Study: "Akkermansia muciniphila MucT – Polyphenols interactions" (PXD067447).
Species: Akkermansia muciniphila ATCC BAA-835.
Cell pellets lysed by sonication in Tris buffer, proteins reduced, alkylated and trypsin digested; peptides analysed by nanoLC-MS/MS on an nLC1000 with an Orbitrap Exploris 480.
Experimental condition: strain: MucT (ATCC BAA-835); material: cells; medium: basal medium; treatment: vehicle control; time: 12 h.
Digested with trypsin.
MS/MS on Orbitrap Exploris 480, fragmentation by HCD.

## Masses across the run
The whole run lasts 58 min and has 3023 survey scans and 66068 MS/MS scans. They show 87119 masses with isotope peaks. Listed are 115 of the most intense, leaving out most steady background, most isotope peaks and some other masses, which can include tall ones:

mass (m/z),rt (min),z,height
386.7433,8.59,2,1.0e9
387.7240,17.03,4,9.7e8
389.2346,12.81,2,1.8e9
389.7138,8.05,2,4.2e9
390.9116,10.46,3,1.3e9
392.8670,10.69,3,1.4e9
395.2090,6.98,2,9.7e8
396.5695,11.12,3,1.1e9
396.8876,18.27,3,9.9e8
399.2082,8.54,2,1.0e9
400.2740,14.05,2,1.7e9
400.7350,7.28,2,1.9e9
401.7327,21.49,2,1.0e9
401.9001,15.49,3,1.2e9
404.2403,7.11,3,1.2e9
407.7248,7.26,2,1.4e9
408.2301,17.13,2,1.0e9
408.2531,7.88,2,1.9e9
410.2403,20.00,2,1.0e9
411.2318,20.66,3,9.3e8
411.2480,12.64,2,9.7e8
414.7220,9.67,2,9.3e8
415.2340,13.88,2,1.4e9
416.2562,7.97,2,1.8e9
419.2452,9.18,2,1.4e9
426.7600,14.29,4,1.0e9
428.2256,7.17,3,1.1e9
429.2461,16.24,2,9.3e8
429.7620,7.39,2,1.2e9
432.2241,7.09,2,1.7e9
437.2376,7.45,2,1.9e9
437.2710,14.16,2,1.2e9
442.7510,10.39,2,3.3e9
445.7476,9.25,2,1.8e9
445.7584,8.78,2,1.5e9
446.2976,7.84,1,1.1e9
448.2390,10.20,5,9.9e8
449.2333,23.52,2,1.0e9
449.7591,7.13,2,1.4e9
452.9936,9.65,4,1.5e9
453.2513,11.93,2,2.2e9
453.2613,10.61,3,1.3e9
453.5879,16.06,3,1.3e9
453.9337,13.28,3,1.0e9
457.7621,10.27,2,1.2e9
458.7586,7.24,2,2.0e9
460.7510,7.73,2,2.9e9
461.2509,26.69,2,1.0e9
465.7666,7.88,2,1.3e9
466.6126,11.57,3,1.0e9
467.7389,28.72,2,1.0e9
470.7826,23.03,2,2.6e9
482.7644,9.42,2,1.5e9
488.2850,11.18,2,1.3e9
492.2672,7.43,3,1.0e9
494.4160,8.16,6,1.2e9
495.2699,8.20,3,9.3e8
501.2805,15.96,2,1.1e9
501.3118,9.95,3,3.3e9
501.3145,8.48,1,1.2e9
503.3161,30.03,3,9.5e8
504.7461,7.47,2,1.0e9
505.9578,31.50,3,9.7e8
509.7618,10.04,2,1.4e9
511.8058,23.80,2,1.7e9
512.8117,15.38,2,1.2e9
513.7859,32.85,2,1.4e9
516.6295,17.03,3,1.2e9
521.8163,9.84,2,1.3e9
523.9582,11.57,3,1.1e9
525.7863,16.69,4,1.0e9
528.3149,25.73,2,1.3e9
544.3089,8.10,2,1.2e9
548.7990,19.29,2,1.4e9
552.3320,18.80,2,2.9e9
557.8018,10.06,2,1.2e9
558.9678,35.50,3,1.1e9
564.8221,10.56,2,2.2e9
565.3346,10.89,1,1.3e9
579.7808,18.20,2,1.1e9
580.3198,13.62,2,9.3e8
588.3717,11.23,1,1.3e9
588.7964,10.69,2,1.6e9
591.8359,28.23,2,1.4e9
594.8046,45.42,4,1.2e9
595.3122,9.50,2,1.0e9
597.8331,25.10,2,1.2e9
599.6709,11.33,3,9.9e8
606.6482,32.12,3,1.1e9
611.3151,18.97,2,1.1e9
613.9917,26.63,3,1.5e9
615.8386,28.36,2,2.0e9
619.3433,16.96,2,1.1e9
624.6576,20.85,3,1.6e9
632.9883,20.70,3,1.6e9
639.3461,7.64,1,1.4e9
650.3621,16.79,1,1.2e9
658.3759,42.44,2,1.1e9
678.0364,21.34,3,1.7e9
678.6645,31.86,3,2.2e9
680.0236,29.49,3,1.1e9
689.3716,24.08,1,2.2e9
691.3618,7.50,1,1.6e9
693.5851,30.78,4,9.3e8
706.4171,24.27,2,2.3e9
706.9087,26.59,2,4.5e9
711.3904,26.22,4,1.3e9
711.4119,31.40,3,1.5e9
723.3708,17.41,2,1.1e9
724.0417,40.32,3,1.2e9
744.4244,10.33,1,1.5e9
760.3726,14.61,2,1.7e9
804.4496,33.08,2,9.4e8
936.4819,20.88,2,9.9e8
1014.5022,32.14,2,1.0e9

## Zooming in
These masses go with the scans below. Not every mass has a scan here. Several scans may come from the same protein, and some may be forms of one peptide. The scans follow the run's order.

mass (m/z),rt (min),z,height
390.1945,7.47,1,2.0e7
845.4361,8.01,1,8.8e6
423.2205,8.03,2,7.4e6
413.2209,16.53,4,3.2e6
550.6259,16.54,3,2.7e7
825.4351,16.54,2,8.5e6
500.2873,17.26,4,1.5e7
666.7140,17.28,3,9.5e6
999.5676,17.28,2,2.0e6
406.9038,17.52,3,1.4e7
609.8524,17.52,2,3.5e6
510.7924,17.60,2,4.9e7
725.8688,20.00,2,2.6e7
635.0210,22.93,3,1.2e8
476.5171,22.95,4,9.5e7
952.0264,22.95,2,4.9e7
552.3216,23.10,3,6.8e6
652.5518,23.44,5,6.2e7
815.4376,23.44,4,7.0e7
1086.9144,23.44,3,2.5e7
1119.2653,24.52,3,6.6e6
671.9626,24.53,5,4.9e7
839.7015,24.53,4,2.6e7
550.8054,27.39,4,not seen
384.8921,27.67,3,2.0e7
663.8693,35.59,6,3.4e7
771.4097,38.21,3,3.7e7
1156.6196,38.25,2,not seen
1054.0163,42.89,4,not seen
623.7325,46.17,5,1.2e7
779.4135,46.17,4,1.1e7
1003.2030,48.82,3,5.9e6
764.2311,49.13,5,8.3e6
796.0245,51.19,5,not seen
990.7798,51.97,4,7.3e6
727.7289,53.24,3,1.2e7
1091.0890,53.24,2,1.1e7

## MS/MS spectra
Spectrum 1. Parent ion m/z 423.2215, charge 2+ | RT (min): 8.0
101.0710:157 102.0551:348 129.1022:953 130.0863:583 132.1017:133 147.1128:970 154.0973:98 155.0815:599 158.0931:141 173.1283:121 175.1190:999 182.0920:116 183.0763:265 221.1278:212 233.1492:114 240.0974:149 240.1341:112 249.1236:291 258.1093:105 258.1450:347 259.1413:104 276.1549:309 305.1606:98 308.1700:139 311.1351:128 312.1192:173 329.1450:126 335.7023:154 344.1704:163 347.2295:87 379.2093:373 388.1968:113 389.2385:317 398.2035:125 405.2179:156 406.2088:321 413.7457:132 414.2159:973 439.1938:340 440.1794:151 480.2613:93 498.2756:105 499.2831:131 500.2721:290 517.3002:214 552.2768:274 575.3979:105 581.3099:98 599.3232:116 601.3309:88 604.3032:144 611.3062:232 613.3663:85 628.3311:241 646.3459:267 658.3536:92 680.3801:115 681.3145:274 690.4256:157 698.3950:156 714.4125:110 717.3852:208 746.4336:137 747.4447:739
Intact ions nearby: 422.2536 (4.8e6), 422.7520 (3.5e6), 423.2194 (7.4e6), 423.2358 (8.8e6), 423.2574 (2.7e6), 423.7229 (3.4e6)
Best candidate: QAEQLEK (confidence 0.99)
Source protein: DNA-directed RNA polymerase subunit beta' (rpoC, B2UQY1)
Annotation:
ion	m/z
a1	101.0710
E immonium	102.0551
y1-H2O	129.1022
y1-NH3	130.0863
y1	147.1128
b2-H2O	182.0920
b2-NH3	183.0763
EQ-H2O internal	240.0974
EQ internal	258.1093
y2-H2O	258.1450
y2	276.1549
b3-H2O	311.1351
b3-NH3	312.1192
b3	329.1450
y3	389.2385
parent-H2O^2	414.2159
b4-H2O	439.1938
b4-NH3	440.1794
y4-H2O	499.2831
y4-NH3	500.2721
y4	517.3002
b5-H2O	552.2768
y5-H2O	628.3311
y5	646.3459
b6-H2O	681.3145
y6	717.3852

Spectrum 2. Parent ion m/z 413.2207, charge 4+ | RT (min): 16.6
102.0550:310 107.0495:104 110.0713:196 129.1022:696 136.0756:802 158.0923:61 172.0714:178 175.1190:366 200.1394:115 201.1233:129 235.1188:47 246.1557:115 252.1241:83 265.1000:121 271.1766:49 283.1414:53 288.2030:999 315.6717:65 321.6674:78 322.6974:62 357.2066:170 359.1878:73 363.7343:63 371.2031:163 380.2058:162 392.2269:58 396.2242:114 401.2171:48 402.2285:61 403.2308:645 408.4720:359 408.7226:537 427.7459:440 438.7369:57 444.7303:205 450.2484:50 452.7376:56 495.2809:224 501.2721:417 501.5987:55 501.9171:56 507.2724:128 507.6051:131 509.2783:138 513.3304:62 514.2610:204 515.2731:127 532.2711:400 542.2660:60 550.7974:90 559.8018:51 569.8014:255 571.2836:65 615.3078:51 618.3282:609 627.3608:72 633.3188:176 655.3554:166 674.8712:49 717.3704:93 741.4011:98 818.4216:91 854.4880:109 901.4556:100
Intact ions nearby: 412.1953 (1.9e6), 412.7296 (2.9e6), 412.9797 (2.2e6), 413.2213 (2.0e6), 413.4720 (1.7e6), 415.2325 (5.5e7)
Best candidate: AKNDGRVIYTEDLR (confidence 0.99)
Source protein: DNA-directed RNA polymerase subunit beta' (rpoC, B2UQY1)
Annotation:
ion	m/z
E immonium	102.0550
Y immonium	136.0756
y1-NH3	158.0923
y1	175.1190
b2	200.1394
y2-NH3	271.1766
y2	288.2030
b6^2	321.6674
b7^2	371.2031
y3	403.2308
parent-H2O^4	408.7226
b8^2	427.7459
b9^2	509.2783
y4-H2O	514.2610
y4	532.2711
b10-H2O^2	550.7974
b10^2	559.8018
y5-H2O	615.3078
y5	633.3188
b7	741.4011
b8	854.4880

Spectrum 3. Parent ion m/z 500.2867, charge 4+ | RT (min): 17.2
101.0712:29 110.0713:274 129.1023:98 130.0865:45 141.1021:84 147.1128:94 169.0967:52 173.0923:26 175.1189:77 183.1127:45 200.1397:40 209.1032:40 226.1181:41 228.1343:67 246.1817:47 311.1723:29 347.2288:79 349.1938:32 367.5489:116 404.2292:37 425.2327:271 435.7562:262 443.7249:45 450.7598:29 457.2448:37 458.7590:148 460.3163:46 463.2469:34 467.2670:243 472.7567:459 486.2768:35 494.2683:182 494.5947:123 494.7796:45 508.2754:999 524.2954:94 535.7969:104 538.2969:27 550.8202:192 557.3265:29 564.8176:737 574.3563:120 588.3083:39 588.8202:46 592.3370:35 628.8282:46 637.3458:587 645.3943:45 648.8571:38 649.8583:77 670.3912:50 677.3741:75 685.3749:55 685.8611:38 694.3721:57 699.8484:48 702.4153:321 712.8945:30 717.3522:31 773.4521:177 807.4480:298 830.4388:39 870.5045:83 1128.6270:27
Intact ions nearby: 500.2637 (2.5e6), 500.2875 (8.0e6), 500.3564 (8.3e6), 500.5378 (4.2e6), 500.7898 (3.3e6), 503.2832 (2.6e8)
Best candidate: TREVLAHHAIPAGANLTVK (confidence 0.99)
Source protein: DNA-directed RNA polymerase subunit beta' (rpoC, B2UQY1)
Annotation:
ion	m/z
H immonium	110.0713
y1-H2O	129.1023
y1-NH3	130.0865
PA-CO internal	141.1021
y1	147.1128
PA internal	169.0967
NL-CO internal	200.1397
AH internal	209.1032
PAG internal	226.1181
NL internal	228.1343
y2	246.1817
y3	347.2288
b7^2	404.2292
y9^2	435.7562
y4	460.3163
y14^3	467.2670
b8^2	472.7567
b9^2	508.2754
y5-NH3	557.3265
b10^2	564.8176
y5	574.3563
y6	645.3943
b12^2	648.8571
b6	670.3912
b13^2	677.3741
y7	702.4153
b14^2	712.8945
y8	773.4521
b7	807.4480
y9	870.5045
b10	1128.6270

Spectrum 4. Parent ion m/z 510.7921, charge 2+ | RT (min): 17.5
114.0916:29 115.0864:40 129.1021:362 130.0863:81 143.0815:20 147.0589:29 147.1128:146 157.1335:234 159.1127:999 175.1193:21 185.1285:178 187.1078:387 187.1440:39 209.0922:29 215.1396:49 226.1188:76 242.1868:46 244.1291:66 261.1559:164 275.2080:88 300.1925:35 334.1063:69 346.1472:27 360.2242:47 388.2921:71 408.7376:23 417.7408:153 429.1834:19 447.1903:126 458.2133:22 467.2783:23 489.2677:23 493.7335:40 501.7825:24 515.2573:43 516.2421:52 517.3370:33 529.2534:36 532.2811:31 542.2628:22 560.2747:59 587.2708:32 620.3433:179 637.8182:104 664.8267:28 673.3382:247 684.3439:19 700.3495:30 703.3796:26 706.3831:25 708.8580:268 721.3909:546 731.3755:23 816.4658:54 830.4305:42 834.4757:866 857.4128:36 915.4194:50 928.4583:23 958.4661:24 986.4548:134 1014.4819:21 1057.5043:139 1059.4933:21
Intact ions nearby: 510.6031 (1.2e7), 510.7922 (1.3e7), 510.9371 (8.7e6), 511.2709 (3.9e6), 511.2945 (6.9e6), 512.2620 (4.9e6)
Best candidate: SVLTCELKK (confidence 0.99)
Source protein: DNA-directed RNA polymerase subunit beta' (rpoC, B2UQY1)
Annotation:
ion	m/z
y1-H2O	129.1021
y1-NH3	130.0863
y1	147.1128
a2	159.1127
b2	187.1078
LT-CO internal	187.1440
LT internal	215.1396
LK internal	242.1868
y2	275.2080
b3	300.1925
TCE internal	334.1063
y3	388.2921
y7-H2O^2	408.7376
y7^2	417.7408
LTCE internal	447.1903
y8^2	467.2783
parent-H2O^2	501.7825
y4	517.3370
y5	620.3433
y6-H2O	703.3796
y6	721.3909
y7-H2O	816.4658
y7	834.4757

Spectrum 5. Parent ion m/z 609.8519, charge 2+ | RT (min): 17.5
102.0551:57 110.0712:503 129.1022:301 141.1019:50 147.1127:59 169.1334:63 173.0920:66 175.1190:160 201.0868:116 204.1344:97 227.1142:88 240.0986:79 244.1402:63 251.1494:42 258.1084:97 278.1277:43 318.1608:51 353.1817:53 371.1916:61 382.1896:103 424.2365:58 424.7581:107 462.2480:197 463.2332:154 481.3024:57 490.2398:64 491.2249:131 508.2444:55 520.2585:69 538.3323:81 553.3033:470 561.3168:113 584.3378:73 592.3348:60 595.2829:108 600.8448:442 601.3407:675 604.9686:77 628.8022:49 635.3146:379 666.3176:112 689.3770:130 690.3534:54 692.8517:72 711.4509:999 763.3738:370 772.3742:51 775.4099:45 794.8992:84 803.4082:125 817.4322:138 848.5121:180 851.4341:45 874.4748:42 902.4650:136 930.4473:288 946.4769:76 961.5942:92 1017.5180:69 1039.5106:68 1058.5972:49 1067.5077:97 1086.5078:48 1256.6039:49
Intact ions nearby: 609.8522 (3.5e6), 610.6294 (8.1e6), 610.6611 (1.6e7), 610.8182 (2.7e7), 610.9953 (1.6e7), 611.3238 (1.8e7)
Best candidate: QELHPQVVIR (confidence 0.90)
Source protein: DNA-directed RNA polymerase subunit beta' (rpoC, B2UQY1)
Annotation:
ion	m/z
E immonium	102.0551
H immonium	110.0712
y1	175.1190
b2-H2O	240.0986
LH internal	251.1494
b2	258.1084
b3-H2O	353.1817
b3	371.1916
y7^2	424.7581
HPQV internal	462.2480
y8^2	481.3024
b4-H2O	490.2398
b4-NH3	491.2249
parent-H2O^2	600.8448
parent-NH3^2	601.3407
y6	711.4509
y7	848.5121
y8	961.5942
Probable co-eluting peptide: TQIRDVCNHPAFEGSR (3+), giving y5 595.2829, y6 666.3176, y7 763.3738, b8 930.4473, b9 1067.5077

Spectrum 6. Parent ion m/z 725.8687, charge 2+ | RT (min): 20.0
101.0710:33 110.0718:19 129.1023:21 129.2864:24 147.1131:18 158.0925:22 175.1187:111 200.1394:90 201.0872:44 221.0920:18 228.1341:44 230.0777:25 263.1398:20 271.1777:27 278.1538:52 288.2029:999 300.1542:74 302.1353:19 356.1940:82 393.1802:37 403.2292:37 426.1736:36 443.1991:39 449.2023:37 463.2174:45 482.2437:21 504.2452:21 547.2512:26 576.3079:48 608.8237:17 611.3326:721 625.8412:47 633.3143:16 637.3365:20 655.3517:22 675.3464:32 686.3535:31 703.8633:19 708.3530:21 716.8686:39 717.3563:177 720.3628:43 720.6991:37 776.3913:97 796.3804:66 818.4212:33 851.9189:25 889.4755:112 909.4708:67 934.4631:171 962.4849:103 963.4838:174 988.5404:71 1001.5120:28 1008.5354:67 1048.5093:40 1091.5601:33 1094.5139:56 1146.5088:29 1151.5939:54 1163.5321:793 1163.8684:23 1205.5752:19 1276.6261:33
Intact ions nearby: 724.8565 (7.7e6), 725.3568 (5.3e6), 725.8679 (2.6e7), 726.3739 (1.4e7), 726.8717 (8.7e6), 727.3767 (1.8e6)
Against scan 2, this peptide measures about 199.13 Da lighter. Recurring here: that scan's y1, y2, y3 and y5. Moved by the same mass: that scan's b8 to 655.3517 (b6 here).
Best candidate: NDGRVIYTEDLR (confidence 0.99)
Source protein: DNA-directed RNA polymerase subunit beta' (rpoC, B2UQY1)
Annotation:
ion	m/z
y1-NH3	158.0925
y1	175.1187
b2	230.0777
y2-NH3	271.1777
y2	288.2029
y3	403.2292
b4-NH3	426.1736
b4	443.1991
y10^2	611.3326
y5	633.3143
b6-H2O	637.3365
b6	655.3517
parent-H2O^2	716.8686
parent-NH3^2	717.3563
y6	796.3804
b7	818.4212
y7	909.4708
y8	1008.5354
b9	1048.5093
b10-NH3	1146.5088
b10	1163.5321
b11	1276.6261
Probable co-eluting peptide: AEVYVLTKEEGGR (2+), giving b2 201.0872, b3 300.1542, b4 463.2174, y6 675.3464, y7 776.3913, y8 889.4755, y9 988.5404

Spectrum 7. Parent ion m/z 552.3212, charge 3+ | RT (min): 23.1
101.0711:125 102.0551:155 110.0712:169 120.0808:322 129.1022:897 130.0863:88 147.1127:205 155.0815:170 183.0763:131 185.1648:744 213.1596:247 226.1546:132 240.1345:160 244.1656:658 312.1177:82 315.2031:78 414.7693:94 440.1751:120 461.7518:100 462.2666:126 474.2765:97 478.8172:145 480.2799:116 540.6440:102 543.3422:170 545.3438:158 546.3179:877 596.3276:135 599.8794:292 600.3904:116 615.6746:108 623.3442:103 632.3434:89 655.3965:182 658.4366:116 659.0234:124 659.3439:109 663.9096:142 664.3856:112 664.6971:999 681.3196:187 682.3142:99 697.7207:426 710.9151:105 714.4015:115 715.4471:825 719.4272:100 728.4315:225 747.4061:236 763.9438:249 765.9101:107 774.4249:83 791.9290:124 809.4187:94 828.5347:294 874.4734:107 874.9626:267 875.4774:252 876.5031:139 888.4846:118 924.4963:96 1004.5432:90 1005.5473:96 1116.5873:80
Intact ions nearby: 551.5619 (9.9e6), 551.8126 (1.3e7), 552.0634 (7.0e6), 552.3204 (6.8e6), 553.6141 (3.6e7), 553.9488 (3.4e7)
Best candidate: QAEQLEKIGIERLK (confidence 0.99)
Source protein: DNA-directed RNA polymerase subunit beta' (rpoC, B2UQY1)
Annotation:
ion	m/z
a1	101.0711
E immonium	102.0551
y1-H2O	129.1022
y1-NH3	130.0863
y1	147.1127
b2-NH3	183.0763
b3-NH3	312.1177
y7^2	414.7693
b4-NH3	440.1751
b8-H2O^2	461.7518
y8^2	478.8172
y9^2	543.3422
y4	545.3438
parent-H2O^3	546.3179
y10^2	599.8794
y11-NH3^2	655.3965
y11^2	663.9096
b6-H2O	681.3196
b6-NH3	682.3142
y6	715.4471
y12-H2O^2	719.4272
y12^2	728.4315
y13^2	763.9438
b7-H2O	809.4187
y7	828.5347

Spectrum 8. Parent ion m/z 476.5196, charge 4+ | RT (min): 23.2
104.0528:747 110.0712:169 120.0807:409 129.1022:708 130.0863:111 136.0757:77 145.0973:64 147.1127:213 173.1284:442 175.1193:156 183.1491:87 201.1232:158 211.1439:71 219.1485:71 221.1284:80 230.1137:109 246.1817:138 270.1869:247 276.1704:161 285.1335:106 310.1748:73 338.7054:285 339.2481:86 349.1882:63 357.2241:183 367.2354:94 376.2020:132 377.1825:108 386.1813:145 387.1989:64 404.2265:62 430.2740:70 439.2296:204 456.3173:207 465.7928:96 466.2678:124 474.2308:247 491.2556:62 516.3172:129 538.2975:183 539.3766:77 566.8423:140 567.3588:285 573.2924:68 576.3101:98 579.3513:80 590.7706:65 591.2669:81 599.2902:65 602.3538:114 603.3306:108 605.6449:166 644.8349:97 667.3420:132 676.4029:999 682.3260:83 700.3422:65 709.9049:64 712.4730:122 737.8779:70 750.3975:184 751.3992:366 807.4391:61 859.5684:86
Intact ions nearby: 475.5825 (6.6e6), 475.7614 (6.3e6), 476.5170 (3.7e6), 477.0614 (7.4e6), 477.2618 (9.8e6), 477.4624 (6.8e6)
Best candidate: TFHVGGTATTAFKQPIVK (confidence 0.99)
Source protein: DNA-directed RNA polymerase subunit beta' (rpoC, B2UQY1)
Annotation:
ion	m/z
H immonium	110.0712
F immonium	120.0807
y1-H2O	129.1022
y1-NH3	130.0863
y1	147.1127
a2	221.1284
GTA internal	230.1137
y2	246.1817
b3	386.1813
FKQ internal	404.2265
y7^2	430.2740
y4	456.3173
y8^2	465.7928
y9^2	516.3172
y10^2	566.8423
b6	599.2902
y11^2	602.3538
b7-H2O	682.3260
b7	700.3422
y14^2	709.9049
y6	712.4730
Probable co-eluting peptide: SLRPLPDKWHGLADKEVTYR (5+), giving y1 175.1193, b2 201.1232, b3 357.2241, y3 439.2296, y4 538.2975, b5 567.3588, y5 667.3420

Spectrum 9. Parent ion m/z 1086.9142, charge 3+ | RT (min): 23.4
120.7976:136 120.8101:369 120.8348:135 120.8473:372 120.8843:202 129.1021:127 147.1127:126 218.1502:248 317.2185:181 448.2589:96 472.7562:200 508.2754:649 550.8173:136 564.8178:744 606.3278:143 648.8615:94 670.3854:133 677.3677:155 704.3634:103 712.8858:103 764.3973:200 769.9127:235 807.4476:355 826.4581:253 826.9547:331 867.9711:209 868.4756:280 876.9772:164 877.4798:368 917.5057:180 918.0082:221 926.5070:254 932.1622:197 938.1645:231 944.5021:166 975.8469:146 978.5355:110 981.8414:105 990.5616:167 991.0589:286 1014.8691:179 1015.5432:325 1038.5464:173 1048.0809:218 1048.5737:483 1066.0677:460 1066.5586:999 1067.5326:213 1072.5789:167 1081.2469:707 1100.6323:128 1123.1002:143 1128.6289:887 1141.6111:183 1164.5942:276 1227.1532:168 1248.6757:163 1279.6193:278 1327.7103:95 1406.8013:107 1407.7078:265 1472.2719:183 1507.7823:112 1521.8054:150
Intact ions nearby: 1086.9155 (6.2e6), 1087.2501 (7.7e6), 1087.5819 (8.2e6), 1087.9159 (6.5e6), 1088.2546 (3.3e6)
Relative to scan 3, the neutral mass is about 1260.60 Da heavier. Shared peaks include that scan's b7, b8^2, b9^2, b10, b10^2, b12^2, b14^2 and y1.
Best candidate: TREVLAHHAIPAGANLTVKDGETISAGTMVAK (confidence 0.99)
Source protein: DNA-directed RNA polymerase subunit beta' (rpoC, B2UQY1)
Annotation:
ion	m/z
y1-H2O	129.1021
y1	147.1127
y2	218.1502
y3	317.2185
y4	448.2589
b8^2	472.7562
b9^2	508.2754
b10^2	564.8178
y6	606.3278
b12^2	648.8615
b6	670.3854
y7	677.3677
y14^2	704.3634
b14^2	712.8858
y8	764.3973
b15^2	769.9127
b7	807.4476
b16^2	826.4581
b16^2 M+1	826.9547
b17-H2O^2	867.9711
b17-H2O^2 M+1	868.4756
b17^2	876.9772
y9	877.4798
b18-H2O^2	917.5057
b18-NH3^2	918.0082
b18^2	926.5070
b8	944.5021
y10	978.5355
b19^2	990.5616
b19^2 M+1	991.0589
b9	1015.5432
b20^2	1048.0809
b20^2 M+1	1048.5737
parent-NH3^3	1081.2469
a10	1100.6323
b10	1128.6289
y12	1164.5942
y13	1279.6193
y14	1407.7078
b15-NH3	1521.8054

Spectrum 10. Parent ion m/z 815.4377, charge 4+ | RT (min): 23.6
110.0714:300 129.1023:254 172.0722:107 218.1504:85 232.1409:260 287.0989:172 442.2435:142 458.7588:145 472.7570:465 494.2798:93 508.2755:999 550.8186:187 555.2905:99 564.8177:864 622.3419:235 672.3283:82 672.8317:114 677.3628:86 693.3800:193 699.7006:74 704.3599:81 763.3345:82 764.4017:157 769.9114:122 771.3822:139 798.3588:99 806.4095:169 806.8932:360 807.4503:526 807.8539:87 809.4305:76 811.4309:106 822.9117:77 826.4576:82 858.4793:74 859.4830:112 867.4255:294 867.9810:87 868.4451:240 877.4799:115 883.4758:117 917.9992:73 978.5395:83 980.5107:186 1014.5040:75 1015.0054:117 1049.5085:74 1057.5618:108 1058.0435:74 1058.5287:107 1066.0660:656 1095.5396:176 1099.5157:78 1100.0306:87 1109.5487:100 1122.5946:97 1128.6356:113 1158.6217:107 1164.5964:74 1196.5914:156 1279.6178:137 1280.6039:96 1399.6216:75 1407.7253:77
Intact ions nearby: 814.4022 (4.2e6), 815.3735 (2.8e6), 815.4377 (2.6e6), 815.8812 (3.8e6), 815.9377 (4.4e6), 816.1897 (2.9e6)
The same neutral mass as scan 9, at another charge and at about the same time. The peaks in common include scan 9's y7, y8, y9, y10, y12, y13, y14 and y14^2.
Best candidate: TREVLAHHAIPAGANLTVKDGETISAGTMVAK (confidence 0.90)
Source protein: DNA-directed RNA polymerase subunit beta' (rpoC, B2UQY1)
Annotation:
ion	m/z
H immonium	110.0714
y1-H2O	129.1023
y2	218.1504
b8^2	472.7570
b9^2	508.2755
b10^2	564.8177
y7	677.3628
y14^2	704.3599
y8	764.4017
b15^2	769.9114
b7	807.4503
b16^2	826.4576
y9-H2O	859.4830
b17-H2O^2	867.9810
y9	877.4799
y18^2	917.9992
y10	978.5395
y22-NH3^2	1057.5618
y22^2	1066.0660
y23^2	1122.5946
b10	1128.6356
y12	1164.5964
y13	1279.6178
y14	1407.7253

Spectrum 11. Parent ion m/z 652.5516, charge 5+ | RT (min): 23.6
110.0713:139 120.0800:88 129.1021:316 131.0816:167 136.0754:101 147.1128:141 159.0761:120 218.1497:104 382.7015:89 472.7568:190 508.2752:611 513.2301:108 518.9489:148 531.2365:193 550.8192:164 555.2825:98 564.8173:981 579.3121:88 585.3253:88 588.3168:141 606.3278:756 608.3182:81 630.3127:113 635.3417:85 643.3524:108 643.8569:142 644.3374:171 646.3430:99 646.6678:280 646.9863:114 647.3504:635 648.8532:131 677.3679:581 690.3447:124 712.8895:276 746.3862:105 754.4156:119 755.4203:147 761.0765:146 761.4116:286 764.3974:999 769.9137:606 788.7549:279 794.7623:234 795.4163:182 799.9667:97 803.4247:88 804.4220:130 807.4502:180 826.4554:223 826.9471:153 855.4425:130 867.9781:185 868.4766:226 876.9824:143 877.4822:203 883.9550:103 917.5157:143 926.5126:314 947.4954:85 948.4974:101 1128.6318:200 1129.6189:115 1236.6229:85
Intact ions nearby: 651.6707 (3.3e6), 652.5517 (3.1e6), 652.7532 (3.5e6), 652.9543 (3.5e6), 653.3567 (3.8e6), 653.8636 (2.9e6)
Same neutral mass as scan 10, at another charge and at about the same time. Shared peaks include that scan's b10, b10^2, b15^2, b16^2, y2, y7, y8 and y9.
Best candidate: TREVLAHHAIPAGANLTVKDGETISAGTMVAK (confidence 0.99)
Source protein: DNA-directed RNA polymerase subunit beta' (rpoC, B2UQY1)
Annotation:
ion	m/z
H immonium	110.0713
y1-H2O	129.1021
SA-CO internal	131.0816
y1	147.1128
SA internal	159.0761
y2	218.1497
y8^2	382.7015
b8^2	472.7568
b9^2	508.2752
b10^2	564.8173
y6-H2O	588.3168
y6	606.3278
y7	677.3679
b14^2	712.8895
y8-H2O	746.3862
b22^3	761.0765
b22^3 M+1	761.4116
y8	764.3974
b15^2	769.9137
b23^3	794.7623
y16-H2O^2	795.4163
y16^2	804.4220
b7	807.4502
b16^2	826.4554
b17-H2O^2	867.9781
b17-H2O^2 M+1	868.4766
b17^2	876.9824
y9	877.4822
b18-H2O^2	917.5157
b18^2	926.5126
b10	1128.6318

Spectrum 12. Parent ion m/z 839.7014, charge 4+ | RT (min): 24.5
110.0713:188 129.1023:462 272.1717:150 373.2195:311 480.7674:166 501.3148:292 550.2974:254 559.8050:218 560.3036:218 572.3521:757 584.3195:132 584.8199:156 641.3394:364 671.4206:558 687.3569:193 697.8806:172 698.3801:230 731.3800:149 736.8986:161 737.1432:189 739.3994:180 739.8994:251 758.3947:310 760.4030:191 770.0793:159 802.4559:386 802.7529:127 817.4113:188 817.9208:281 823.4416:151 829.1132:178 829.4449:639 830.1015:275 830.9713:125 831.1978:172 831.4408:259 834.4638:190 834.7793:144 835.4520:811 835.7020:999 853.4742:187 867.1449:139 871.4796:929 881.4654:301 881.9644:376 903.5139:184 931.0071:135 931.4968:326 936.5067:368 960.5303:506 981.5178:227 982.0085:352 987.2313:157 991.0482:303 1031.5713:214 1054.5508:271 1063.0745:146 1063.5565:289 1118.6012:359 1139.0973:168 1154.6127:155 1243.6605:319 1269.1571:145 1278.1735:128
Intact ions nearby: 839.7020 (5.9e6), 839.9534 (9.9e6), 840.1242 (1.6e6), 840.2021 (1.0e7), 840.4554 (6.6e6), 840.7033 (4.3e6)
Best candidate: EVLAHHAIPAGANLTVKDGETISAGTMVAKTPR (confidence 0.99)
Source protein: DNA-directed RNA polymerase subunit beta' (rpoC, B2UQY1)
Annotation:
ion	m/z
H immonium	110.0713
y2	272.1717
y3	373.2195
y9^2	480.7674
y4	501.3148
b5	550.2974
y11^2	559.8050
y11^2 M+1	560.3036
y5	572.3521
b12^2	584.3195
b12^2 M+1	584.8199
b13^2	641.3394
y6	671.4206
b6	687.3569
b14^2	697.8806
b14^2 M+1	698.3801
y14^2	731.3800
b15-H2O^2	739.3994
b15-NH3^2	739.8994
b7	758.3947
y7	802.4559
y16^2	817.4113
y25^3	829.1132
parent-NH3^4	835.4520
parent-NH3^4 M+1	835.7020
b8-H2O	853.4742
b8	871.4796
y17^2	881.4654
y17^2 M+1	881.9644
y8	903.5139
y18^2	931.0071
y9	960.5303
y19^2	981.5178
y10	1031.5713
b21-NH3^2	1054.5508
b21^2	1063.0745
y11	1118.6012
b23-NH3^2	1154.6127
b26-NH3^2	1269.1571

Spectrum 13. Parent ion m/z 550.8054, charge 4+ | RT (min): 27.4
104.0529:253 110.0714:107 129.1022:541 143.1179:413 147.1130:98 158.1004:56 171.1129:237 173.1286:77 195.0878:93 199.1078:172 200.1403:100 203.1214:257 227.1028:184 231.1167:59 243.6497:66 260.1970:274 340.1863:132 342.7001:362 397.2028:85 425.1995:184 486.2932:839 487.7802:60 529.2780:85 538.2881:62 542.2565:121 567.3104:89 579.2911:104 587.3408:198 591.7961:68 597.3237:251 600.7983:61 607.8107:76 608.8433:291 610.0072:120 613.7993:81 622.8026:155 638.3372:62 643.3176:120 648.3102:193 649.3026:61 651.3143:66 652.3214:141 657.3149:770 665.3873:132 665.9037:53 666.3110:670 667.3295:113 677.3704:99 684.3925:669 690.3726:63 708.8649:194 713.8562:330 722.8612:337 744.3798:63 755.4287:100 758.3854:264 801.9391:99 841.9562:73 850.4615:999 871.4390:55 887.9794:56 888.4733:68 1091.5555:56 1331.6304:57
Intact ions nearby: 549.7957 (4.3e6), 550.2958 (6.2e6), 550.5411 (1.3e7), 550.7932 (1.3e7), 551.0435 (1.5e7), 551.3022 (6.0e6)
Best candidate: GLMAKPSGEIIERPITANFR (confidence 0.90)
Source protein: DNA-directed RNA polymerase subunit beta' (rpoC, B2UQY1)
Annotation:
ion	m/z
M immonium	104.0529
a2	143.1179
b2	171.1129
y8^2	487.7802
y15^3	567.3104
PSGEII internal	597.3237
y10^2	608.8433
y16^3	610.0072
y11^2	665.3873
y18^3	677.3704
y14^2	801.9391
y15-NH3^2	841.9562
y15^2	850.4615
b9	871.4390
Probable co-eluting peptide: MVGHYWLRNSSLAPTPELK (4+), giving y1 147.1130, b2 231.1167, y2 260.1970, b4 425.1995, y4 486.2932, y5 587.3408, y6 684.3925, y7 755.4287, b11 1331.6304

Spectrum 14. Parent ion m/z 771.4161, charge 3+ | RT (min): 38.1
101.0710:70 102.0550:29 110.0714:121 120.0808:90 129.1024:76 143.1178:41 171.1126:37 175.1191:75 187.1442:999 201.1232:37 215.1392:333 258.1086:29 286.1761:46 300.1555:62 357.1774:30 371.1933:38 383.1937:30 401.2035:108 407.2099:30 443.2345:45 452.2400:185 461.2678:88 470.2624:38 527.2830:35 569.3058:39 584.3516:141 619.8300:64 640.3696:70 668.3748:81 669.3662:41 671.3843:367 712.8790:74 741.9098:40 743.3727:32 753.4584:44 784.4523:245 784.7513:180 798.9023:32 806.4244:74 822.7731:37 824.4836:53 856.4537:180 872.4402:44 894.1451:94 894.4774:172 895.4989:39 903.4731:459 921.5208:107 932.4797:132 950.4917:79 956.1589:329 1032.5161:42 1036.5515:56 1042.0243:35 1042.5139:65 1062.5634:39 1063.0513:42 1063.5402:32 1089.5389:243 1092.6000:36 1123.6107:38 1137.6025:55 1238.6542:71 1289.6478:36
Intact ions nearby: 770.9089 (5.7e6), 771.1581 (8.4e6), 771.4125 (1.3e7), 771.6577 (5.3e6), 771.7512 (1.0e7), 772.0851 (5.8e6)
Best candidate: IGEAVGIIAAQSIGEPGTQLTMR (confidence 0.99)
Source protein: DNA-directed RNA polymerase subunit beta' (rpoC, B2UQY1)
Annotation:
ion	m/z
Q immonium	101.0710
E immonium	102.0550
a2	143.1178
b2	171.1126
y1	175.1191
GEA internal	258.1086
b3	300.1555
GEAV internal	357.1774
b4	371.1933
y3	407.2099
y8-H2O^2	443.2345
y8^2	452.2400
b5	470.2624
b6	527.2830
b7	640.3696
b8	753.4584
y7	806.4244
b9	824.4836
y8	903.4731
y9	1032.5161
y21-H2O^2	1062.5634
y21-NH3^2	1063.0513
y10	1089.5389
b12-H2O	1092.6000
y12	1289.6478
Probable co-eluting peptide: TLADITDARPLGIFGDSVTTDHISPAGAIR (4+), giving b2 215.1392, b3 286.1761, b4 401.2035, y6 584.3516, y7 671.3843, y10 1036.5515, y11 1137.6025, y12 1238.6542

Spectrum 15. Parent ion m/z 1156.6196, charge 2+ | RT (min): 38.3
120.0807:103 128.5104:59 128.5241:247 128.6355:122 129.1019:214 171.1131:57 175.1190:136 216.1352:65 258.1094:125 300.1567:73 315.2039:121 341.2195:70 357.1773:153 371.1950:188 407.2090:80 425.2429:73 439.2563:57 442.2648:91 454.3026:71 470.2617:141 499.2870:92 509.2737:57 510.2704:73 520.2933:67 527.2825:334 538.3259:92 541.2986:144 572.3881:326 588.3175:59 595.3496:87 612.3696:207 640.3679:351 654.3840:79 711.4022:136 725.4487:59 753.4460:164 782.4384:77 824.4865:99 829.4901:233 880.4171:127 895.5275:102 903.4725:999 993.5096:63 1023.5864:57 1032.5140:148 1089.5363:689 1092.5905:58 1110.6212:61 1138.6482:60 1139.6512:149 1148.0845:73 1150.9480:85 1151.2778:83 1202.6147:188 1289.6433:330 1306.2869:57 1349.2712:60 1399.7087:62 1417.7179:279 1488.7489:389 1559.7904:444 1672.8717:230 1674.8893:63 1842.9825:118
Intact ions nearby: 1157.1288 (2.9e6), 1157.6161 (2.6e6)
Same neutral mass as scan 14, at another charge and at about the same time. Shared peaks include scan 14's b8, b9, y1, y3, y8, y9, y10 and y12.
Best candidate: IGEAVGIIAAQSIGEPGTQLTMR (confidence 0.99)
Source protein: DNA-directed RNA polymerase subunit beta' (rpoC, B2UQY1)
Annotation:
ion	m/z
b2	171.1131
y1	175.1190
GEA internal	258.1094
b3	300.1567
AVGI internal	341.2195
GEAV internal	357.1773
b4	371.1950
y3	407.2090
a5	442.2648
b5	470.2617
a6	499.2870
b6-H2O	509.2737
y4	520.2933
b6	527.2825
a7	612.3696
b7	640.3679
b8	753.4460
b9	824.4865
b10	895.5275
y8	903.4725
b11	1023.5864
y9	1032.5140
y10	1089.5363
b12	1110.6212
y11	1202.6147
y12	1289.6433
y13-H2O	1399.7087
y13	1417.7179
y14	1488.7489
y15	1559.7904
y16	1672.8717
y18	1842.9825

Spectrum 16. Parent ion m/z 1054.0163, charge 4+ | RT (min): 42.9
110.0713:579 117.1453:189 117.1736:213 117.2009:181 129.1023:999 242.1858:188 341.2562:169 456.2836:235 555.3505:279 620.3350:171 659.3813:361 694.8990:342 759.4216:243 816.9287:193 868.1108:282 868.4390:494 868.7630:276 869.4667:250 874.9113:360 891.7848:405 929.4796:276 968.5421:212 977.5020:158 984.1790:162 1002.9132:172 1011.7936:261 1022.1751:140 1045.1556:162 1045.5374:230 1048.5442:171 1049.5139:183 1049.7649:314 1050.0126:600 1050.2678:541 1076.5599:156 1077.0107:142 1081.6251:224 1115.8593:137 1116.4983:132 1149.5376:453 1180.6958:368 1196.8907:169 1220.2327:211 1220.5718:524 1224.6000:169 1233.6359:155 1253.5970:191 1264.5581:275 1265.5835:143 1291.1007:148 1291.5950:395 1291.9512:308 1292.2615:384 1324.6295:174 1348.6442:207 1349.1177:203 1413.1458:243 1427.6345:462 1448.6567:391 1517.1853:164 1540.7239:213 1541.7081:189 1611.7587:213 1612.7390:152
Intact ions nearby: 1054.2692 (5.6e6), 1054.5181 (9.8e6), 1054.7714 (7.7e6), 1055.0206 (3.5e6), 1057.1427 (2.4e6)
Best candidate: KLVDVAQDVIVHAEDCGTSNGITVHAIYDGDEEVASLSSR (confidence 0.99)
Source protein: DNA-directed RNA polymerase subunit beta' (rpoC, B2UQY1)
Annotation:
ion	m/z
H immonium	110.0713
b2	242.1858
b3	341.2562
b4	456.2836
b5	555.3505
y6	620.3350
b12^2	659.3813
b13^2	694.8990
b14^2	759.4216
b15^2	816.9287
b25^3	868.1108
b16^2	868.4390
b8	869.4667
y16^2	874.9113
b26^3	891.7848
b27^3	929.4796
b9	968.5421
y9	977.5020
y29^3	1011.7936
b29^3	1022.1751
parent-H2O^4	1049.5139
parent-NH3^4	1049.7649
parent-NH3^4 M+1	1050.0126
parent-NH3^4 M+2	1050.2678
b10	1081.6251
y11	1149.5376
b11	1180.6958
y35^3	1220.2327
y35^3 M+1	1220.5718
b24-NH3^2	1224.6000
y12	1264.5581
y25^2	1291.1007
y37^3	1291.5950
y38^3	1324.6295
y27^2	1413.1458
y13	1427.6345
y28^2	1448.6567
y29^2	1517.1853
y14	1540.7239
y15	1611.7587

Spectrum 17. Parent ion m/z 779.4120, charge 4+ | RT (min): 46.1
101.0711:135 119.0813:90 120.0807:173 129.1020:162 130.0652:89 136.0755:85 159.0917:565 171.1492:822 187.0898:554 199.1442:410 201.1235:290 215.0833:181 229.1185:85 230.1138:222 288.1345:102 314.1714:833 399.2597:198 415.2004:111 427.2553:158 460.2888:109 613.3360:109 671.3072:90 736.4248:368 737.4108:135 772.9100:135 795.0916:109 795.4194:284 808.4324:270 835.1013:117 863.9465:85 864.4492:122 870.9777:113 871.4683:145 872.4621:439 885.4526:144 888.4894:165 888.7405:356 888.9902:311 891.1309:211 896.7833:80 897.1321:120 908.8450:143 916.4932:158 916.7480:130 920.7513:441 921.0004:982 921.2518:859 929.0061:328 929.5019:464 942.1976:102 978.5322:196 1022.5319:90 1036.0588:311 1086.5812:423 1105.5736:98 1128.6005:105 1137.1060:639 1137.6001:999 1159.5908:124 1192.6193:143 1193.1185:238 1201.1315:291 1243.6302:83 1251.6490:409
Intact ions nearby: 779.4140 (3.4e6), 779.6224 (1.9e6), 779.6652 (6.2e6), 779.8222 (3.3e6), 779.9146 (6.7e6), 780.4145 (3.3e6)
Best candidate: VVDIWTQTTDVIQAALYRKLEHNEGSK (confidence 0.99)
Source protein: DNA-directed RNA polymerase subunit beta' (rpoC, B2UQY1)
Annotation:
ion	m/z
Q immonium	101.0711
y1-H2O	129.1020
Y immonium	136.0755
W immonium	159.0917
a2	171.1492
b2	199.1442
DI-CO internal	201.1235
DI internal	229.1185
TQ internal	230.1138
WT internal	288.1345
b3	314.1714
a4	399.2597
DIW internal	415.2004
b4	427.2553
b5	613.3360
y6	671.3072
y13^2	772.9100
y14^2	808.4324
y15-NH3^2	863.9465
y15-NH3^2 M+1	864.4492
y15^2	872.4621
y23^3	896.7833
y16^2	929.0061
y16^2 M+1	929.5019
y17^2	978.5322
y18^2	1036.0588
y19^2	1086.5812
y20-NH3^2	1128.6005
y20^2	1137.1060
y20^2 M+1	1137.6001
y21-NH3^2	1192.6193
y21-NH3^2 M+1	1193.1185
y21^2	1201.1315
y22^2	1251.6490

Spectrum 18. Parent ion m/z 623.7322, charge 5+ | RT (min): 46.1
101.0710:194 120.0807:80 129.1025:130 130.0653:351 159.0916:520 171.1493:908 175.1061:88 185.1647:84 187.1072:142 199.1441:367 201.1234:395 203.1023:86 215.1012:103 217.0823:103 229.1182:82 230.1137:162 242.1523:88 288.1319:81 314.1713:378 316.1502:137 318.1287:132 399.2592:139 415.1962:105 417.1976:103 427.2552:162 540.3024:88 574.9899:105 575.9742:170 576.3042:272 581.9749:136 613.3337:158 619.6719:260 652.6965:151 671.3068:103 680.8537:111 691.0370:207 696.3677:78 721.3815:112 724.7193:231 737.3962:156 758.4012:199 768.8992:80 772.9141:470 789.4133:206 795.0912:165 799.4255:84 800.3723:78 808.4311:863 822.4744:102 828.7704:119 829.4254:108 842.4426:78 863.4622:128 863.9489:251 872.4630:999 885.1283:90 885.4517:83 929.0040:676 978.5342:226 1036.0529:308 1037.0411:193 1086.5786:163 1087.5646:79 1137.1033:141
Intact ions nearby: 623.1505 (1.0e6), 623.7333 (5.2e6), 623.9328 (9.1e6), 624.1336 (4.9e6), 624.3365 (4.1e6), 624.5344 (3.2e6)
The same neutral mass as scan 17, in a different charge state and at about the same time. Shared peaks include scan 17's y13^2, y14^2, y15^2, y16^2, y17^2, y18^2, y19^2 and y20^2.
Best candidate: VVDIWTQTTDVIQAALYRKLEHNEGSK (confidence 0.99)
Source protein: DNA-directed RNA polymerase subunit beta' (rpoC, B2UQY1)
Annotation:
ion	m/z
Q immonium	101.0710
y1-H2O	129.1025
W immonium	159.0916
a2	171.1493
TT-CO internal	175.1061
VD-CO internal	187.1072
b2	199.1441
DI-CO internal	201.1234
TT internal	203.1023
VD internal	215.1012
TD internal	217.0823
DI internal	229.1182
TQ internal	230.1137
IQ internal	242.1523
b3	314.1713
TDV internal	316.1502
TTD internal	318.1287
a4	399.2592
DIW internal	415.1962
TTDV internal	417.1976
b4	427.2552
y15^3	581.9749
b5	613.3337
y16^3	619.6719
y17^3	652.6965
y6	671.3068
y11^2	680.8537
y18^3	691.0370
b6-H2O	696.3677
y19^3	724.7193
y12^2	737.3962
y20^3	758.4012
y13^2	772.9141
y14-H2O^2	799.4255
y14^2	808.4311
b7	842.4426
y15-H2O^2	863.4622
y15-NH3^2	863.9489
y15^2	872.4630
y16^2	929.0040
y17^2	978.5342
y18^2	1036.0529
y19^2	1086.5786
y20^2	1137.1033

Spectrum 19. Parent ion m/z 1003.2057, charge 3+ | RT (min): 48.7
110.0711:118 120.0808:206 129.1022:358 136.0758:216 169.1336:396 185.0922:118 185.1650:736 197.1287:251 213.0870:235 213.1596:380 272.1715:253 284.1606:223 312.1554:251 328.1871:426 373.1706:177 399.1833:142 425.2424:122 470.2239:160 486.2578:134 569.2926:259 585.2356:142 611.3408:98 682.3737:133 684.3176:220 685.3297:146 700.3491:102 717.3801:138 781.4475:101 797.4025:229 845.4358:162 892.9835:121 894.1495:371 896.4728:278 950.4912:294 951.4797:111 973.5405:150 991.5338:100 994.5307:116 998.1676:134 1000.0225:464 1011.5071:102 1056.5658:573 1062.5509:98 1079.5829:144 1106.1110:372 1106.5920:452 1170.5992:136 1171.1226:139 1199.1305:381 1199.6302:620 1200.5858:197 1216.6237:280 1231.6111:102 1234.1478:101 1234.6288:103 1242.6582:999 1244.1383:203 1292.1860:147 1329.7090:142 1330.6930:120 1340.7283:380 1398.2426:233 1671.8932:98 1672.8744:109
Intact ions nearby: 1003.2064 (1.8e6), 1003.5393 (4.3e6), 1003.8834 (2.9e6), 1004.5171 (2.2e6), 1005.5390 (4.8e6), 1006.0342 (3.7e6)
Best candidate: IVDPVSGEVIVDINDLINEKQAEQLEK (confidence 0.99)
Source protein: DNA-directed RNA polymerase subunit beta' (rpoC, B2UQY1)
Annotation:
ion	m/z
y1-H2O	129.1022
PV-CO internal	169.1336
DP-CO internal	185.0922
a2	185.1650
PV internal	197.1287
DP internal	213.0870
b2	213.1596
PVS internal	284.1606
VDP internal	312.1554
b3	328.1871
VSGE internal	373.1706
b4	425.2424
PVSGE internal	470.2239
PVSGEV internal	569.2926
b6	611.3408
y6-NH3	700.3491
y6	717.3801
b8	797.4025
y7	845.4358
y15^2	892.9835
y24^3	894.1495
b9	896.4728
y16^2	950.4912
y8	973.5405
b10-H2O	991.5338
y17^2	1000.0225
y18^2	1056.5658
y19^2	1106.1110
y20^2	1170.5992
y21^2	1199.1305
y21^2 M+1	1199.6302
y10	1216.6237
y22-NH3^2	1234.1478
y22^2	1242.6582
y23^2	1292.1860
y11	1329.7090
y24^2	1340.7283
y25^2	1398.2426

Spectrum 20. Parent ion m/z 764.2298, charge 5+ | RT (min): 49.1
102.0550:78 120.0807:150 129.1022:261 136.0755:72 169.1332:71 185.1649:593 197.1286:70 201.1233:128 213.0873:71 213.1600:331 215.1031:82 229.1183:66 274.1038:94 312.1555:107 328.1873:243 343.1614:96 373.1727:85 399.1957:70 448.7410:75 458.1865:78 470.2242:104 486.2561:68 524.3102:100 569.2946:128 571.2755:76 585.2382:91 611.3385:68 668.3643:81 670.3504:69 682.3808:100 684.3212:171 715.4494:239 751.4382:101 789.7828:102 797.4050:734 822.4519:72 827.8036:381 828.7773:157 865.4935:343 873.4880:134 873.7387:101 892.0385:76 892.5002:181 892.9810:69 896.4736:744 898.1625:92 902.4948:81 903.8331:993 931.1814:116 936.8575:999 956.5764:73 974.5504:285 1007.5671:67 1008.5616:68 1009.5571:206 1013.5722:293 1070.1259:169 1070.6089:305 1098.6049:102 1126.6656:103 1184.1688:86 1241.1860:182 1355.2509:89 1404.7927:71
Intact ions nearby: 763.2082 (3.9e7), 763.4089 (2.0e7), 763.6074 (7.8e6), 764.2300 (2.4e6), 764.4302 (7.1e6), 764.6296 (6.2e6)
Compared with scan 19, the neutral mass is about 809.52 Da heavier. Shared peaks include that scan's b2, b3, b6, b8 and b9. Shifted by that mass, divided by the ion's charge: scan 19's y16^2 to 1355.2509 (y23^2 here), y17^2 to 1404.7927 (y24^2 here).
Best candidate: IVDPVSGEVIVDINDLINEKQAEQLEKIGIERLK (confidence 0.99)
Source protein: DNA-directed RNA polymerase subunit beta' (rpoC, B2UQY1)
Annotation:
ion	m/z
E immonium	102.0550
y1-H2O	129.1022
PV-CO internal	169.1332
a2	185.1649
PV internal	197.1286
EV-CO internal	201.1233
DP internal	213.0873
b2	213.1600
VD internal	215.1031
EV internal	229.1183
SGE internal	274.1038
VDP internal	312.1555
b3	328.1873
DIN internal	343.1614
VSGE internal	373.1727
DIND internal	458.1865
PVSGE internal	470.2242
b5	524.3102
PVSGEV internal	569.2946
b6	611.3385
b7	668.3643
y6	715.4494
y19^3	751.4382
y20^3	789.7828
b8	797.4050
y21^3	827.8036
y22^3	865.4935
y15^2	892.0385
b9	896.4736
y23^3	903.8331
y24^3	936.8575
y25^3	974.5504
y26^3	1007.5671
b10	1009.5571
y17^2	1013.5722
y18^2	1070.1259
y29^3	1098.6049
y19^2	1126.6656
y20^2	1184.1688
y21^2	1241.1860
y23^2	1355.2509
y24^2	1404.7927

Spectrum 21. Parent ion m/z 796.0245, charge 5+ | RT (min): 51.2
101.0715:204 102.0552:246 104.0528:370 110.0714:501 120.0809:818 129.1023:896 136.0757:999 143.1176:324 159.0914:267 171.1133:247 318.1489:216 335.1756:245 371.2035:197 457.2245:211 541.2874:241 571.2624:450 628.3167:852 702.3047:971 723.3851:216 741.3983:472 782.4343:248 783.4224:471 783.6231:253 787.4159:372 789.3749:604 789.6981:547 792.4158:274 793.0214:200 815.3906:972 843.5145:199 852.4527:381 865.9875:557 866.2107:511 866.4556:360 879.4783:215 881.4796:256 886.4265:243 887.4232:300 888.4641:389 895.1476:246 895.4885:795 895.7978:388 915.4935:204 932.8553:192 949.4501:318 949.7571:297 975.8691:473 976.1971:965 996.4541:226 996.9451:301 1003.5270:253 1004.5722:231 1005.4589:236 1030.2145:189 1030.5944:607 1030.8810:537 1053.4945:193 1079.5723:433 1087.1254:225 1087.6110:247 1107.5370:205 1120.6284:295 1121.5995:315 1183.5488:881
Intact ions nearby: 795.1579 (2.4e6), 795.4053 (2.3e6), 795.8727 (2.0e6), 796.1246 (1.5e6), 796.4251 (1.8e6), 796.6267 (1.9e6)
Best candidate: GLM(+15.99)AKPSGEIIERPITANFREGLSVLEYFISTHGAR (confidence 0.90)
Source protein: DNA-directed RNA polymerase subunit beta' (rpoC, B2UQY1)
Annotation:
ion	m/z
E immonium	102.0552
M immonium	104.0528
H immonium	110.0714
F immonium	120.0809
Y immonium	136.0757
a2	143.1176
b2	171.1133
b3	318.1489
y7^2	371.2035
y5	541.2874
y6	628.3167
y7-H2O	723.3851
y7	741.3983
parent-H2O^5	792.4158
b9	887.4232
y8	888.4641
b25^3	895.1476
b26^3	932.8553
b27^3	975.8691
b27^3 M+1	976.1971
b28^3	1030.2145
y30^3	1121.5995

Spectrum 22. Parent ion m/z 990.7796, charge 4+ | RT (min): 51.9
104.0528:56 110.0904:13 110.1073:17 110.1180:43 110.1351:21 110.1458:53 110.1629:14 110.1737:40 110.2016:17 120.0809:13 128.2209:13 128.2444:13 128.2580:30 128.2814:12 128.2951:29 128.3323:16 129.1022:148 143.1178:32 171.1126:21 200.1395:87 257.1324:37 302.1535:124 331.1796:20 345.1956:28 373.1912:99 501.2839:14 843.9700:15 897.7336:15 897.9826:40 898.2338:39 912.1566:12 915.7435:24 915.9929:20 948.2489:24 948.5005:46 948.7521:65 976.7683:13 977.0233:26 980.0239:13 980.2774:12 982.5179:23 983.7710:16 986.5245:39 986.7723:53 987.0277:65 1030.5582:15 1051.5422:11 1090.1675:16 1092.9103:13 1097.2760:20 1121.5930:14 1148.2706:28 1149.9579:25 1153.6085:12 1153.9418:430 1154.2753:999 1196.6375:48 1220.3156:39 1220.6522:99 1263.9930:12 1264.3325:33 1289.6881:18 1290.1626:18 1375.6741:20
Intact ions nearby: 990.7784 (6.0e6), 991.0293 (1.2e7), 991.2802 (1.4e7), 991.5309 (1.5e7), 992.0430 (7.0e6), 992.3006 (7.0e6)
Relative to scan 21, this peptide measures about 16.00 Da lighter. The peaks in common include that scan's b2 and y30^3. Moved by the same mass: scan 21's b3 to 302.1535.
Best candidate: GLMAKPSGEIIERPITANFREGLSVLEYFISTHGAR (confidence 0.90)
Source protein: DNA-directed RNA polymerase subunit beta' (rpoC, B2UQY1)
Annotation:
ion	m/z
M immonium	104.0528
F immonium	120.0809
a2	143.1178
b2	171.1126
b3	302.1535
MAK internal	331.1796
a4	345.1956
b4	373.1912
b5	501.2839
y24^3	912.1566
y34^4	948.2489
y34^4 M+1	948.5005
y34^4 M+2	948.7521
parent-NH3^4	986.5245
parent-NH3^4 M+1	986.7723
parent-NH3^4 M+2	987.0277
y27^3	1030.5582
y9	1051.5422
y30^3	1121.5930
y31^3	1153.9418
y31^3 M+1	1154.2753
y32^3	1196.6375
y33^3	1220.3156
y33^3 M+1	1220.6522
y34^3	1263.9930
y34^3 M+1	1264.3325
y23^2	1289.6881

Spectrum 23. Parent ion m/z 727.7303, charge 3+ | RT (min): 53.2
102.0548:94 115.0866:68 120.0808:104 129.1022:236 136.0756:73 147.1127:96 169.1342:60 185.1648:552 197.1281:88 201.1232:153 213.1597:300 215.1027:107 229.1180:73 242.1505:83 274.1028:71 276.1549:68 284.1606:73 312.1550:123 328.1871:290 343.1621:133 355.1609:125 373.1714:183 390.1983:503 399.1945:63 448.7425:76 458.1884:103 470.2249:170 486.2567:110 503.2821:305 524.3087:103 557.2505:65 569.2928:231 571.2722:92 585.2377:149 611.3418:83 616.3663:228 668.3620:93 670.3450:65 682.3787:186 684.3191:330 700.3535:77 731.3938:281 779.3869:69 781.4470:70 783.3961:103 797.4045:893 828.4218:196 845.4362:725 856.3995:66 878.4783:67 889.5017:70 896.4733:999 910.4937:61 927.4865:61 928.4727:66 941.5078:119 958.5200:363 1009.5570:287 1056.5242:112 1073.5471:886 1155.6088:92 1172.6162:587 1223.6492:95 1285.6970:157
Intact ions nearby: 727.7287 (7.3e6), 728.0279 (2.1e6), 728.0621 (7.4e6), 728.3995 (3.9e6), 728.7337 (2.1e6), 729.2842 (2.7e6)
Relative to scan 19, this peptide measures about 826.43 Da lighter. Recurring here: that scan's b2, b3, b6, b8 and b9. Shifted by that mass: scan 19's y8 to 147.1127 (y1 here), y10 to 390.1983 (y3 here), y11 to 503.2821 (y4 here).
Best candidate: IVDPVSGEVIVDINDLINEK (confidence 0.99)
Source protein: DNA-directed RNA polymerase subunit beta' (rpoC, B2UQY1)
Annotation:
ion	m/z
E immonium	102.0548
y1-H2O	129.1022
y1	147.1127
PV-CO internal	169.1342
a2	185.1648
PV internal	197.1281
EV-CO internal	201.1232
b2	213.1597
VD internal	215.1027
EV internal	229.1180
SGE internal	274.1028
y2	276.1549
PVS internal	284.1606
VDP internal	312.1550
b3	328.1871
DIN internal	343.1621
y3-NH3	373.1714
y3	390.1983
DIND internal	458.1884
PVSGE internal	470.2249
y4-NH3	486.2567
y4	503.2821
b5	524.3087
PVSGEV internal	569.2928
b6	611.3418
y5	616.3663
b7	668.3620
y6	731.3938
b8-H2O	779.3869
b8	797.4045
y7	845.4362
b9	896.4733
y8	958.5200
b10	1009.5570
y9-NH3	1056.5242
y9	1073.5471
y10	1172.6162
b12	1223.6492
y11	1285.6970

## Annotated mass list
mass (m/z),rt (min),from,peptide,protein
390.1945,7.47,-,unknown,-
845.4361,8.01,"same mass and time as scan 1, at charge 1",QAEQLEK,rpoC
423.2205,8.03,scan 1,QAEQLEK,rpoC
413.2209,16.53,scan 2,AKNDGRVIYTEDLR,rpoC
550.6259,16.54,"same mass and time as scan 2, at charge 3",AKNDGRVIYTEDLR,rpoC
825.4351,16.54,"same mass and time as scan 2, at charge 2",AKNDGRVIYTEDLR,rpoC
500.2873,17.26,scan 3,TREVLAHHAIPAGANLTVK,rpoC
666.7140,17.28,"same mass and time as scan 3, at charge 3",TREVLAHHAIPAGANLTVK,rpoC
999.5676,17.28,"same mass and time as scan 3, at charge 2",TREVLAHHAIPAGANLTVK,rpoC
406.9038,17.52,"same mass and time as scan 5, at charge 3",QELHPQVVIR,rpoC
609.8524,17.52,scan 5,QELHPQVVIR,rpoC
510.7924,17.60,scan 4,SVLTCELKK,rpoC
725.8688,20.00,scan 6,NDGRVIYTEDLR,rpoC
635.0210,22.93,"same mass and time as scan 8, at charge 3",TFHVGGTATTAFKQPIVK,rpoC
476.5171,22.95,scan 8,TFHVGGTATTAFKQPIVK,rpoC
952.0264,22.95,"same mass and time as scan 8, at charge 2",TFHVGGTATTAFKQPIVK,rpoC
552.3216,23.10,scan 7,QAEQLEKIGIERLK,rpoC
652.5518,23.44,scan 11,TREVLAHHAIPAGANLTVKDGETISAGTMVAK,rpoC
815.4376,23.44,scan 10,TREVLAHHAIPAGANLTVKDGETISAGTMVAK,rpoC
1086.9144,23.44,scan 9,TREVLAHHAIPAGANLTVKDGETISAGTMVAK,rpoC
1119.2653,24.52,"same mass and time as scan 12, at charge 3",EVLAHHAIPAGANLTVKDGETISAGTMVAKTPR,rpoC
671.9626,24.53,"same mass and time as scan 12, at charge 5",EVLAHHAIPAGANLTVKDGETISAGTMVAKTPR,rpoC
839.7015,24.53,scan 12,EVLAHHAIPAGANLTVKDGETISAGTMVAKTPR,rpoC
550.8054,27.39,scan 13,GLMAKPSGEIIERPITANFR,rpoC
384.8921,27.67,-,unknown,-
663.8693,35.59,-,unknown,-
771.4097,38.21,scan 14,IGEAVGIIAAQSIGEPGTQLTMR,rpoC
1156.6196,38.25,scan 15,IGEAVGIIAAQSIGEPGTQLTMR,rpoC
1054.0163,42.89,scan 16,KLVDVAQDVIVHAEDCGTSNGITVHAIYDGDEEVASLSSR,rpoC
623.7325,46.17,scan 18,VVDIWTQTTDVIQAALYRKLEHNEGSK,rpoC
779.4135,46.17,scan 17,VVDIWTQTTDVIQAALYRKLEHNEGSK,rpoC
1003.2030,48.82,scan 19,IVDPVSGEVIVDINDLINEKQAEQLEK,rpoC
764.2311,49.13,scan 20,IVDPVSGEVIVDINDLINEKQAEQLEKIGIERLK,rpoC
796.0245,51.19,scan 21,GLM(+15.99)AKPSGEIIERPITANFREGLSVLEYFISTHGAR,rpoC
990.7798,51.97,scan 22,GLMAKPSGEIIERPITANFREGLSVLEYFISTHGAR,rpoC
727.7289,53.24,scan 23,IVDPVSGEVIVDINDLINEK,rpoC
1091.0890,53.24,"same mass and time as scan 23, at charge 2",IVDPVSGEVIVDINDLINEK,rpoC

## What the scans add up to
- Scans 1, 2, 3, 4, 5, 6, 7, 8, 9, 10, 11, 12, 13, 14, 15, 16, 17, 18, 19, 20, 21, 22 and 23: 18 peptides of DNA-directed RNA polymerase subunit beta' (rpoC, B2UQY1). These scans cover residues 693-719, 747-782, 801-840, 850-883, 886-894, 913-967, 1069-1078 and 1082-1116 of its 1398 residues.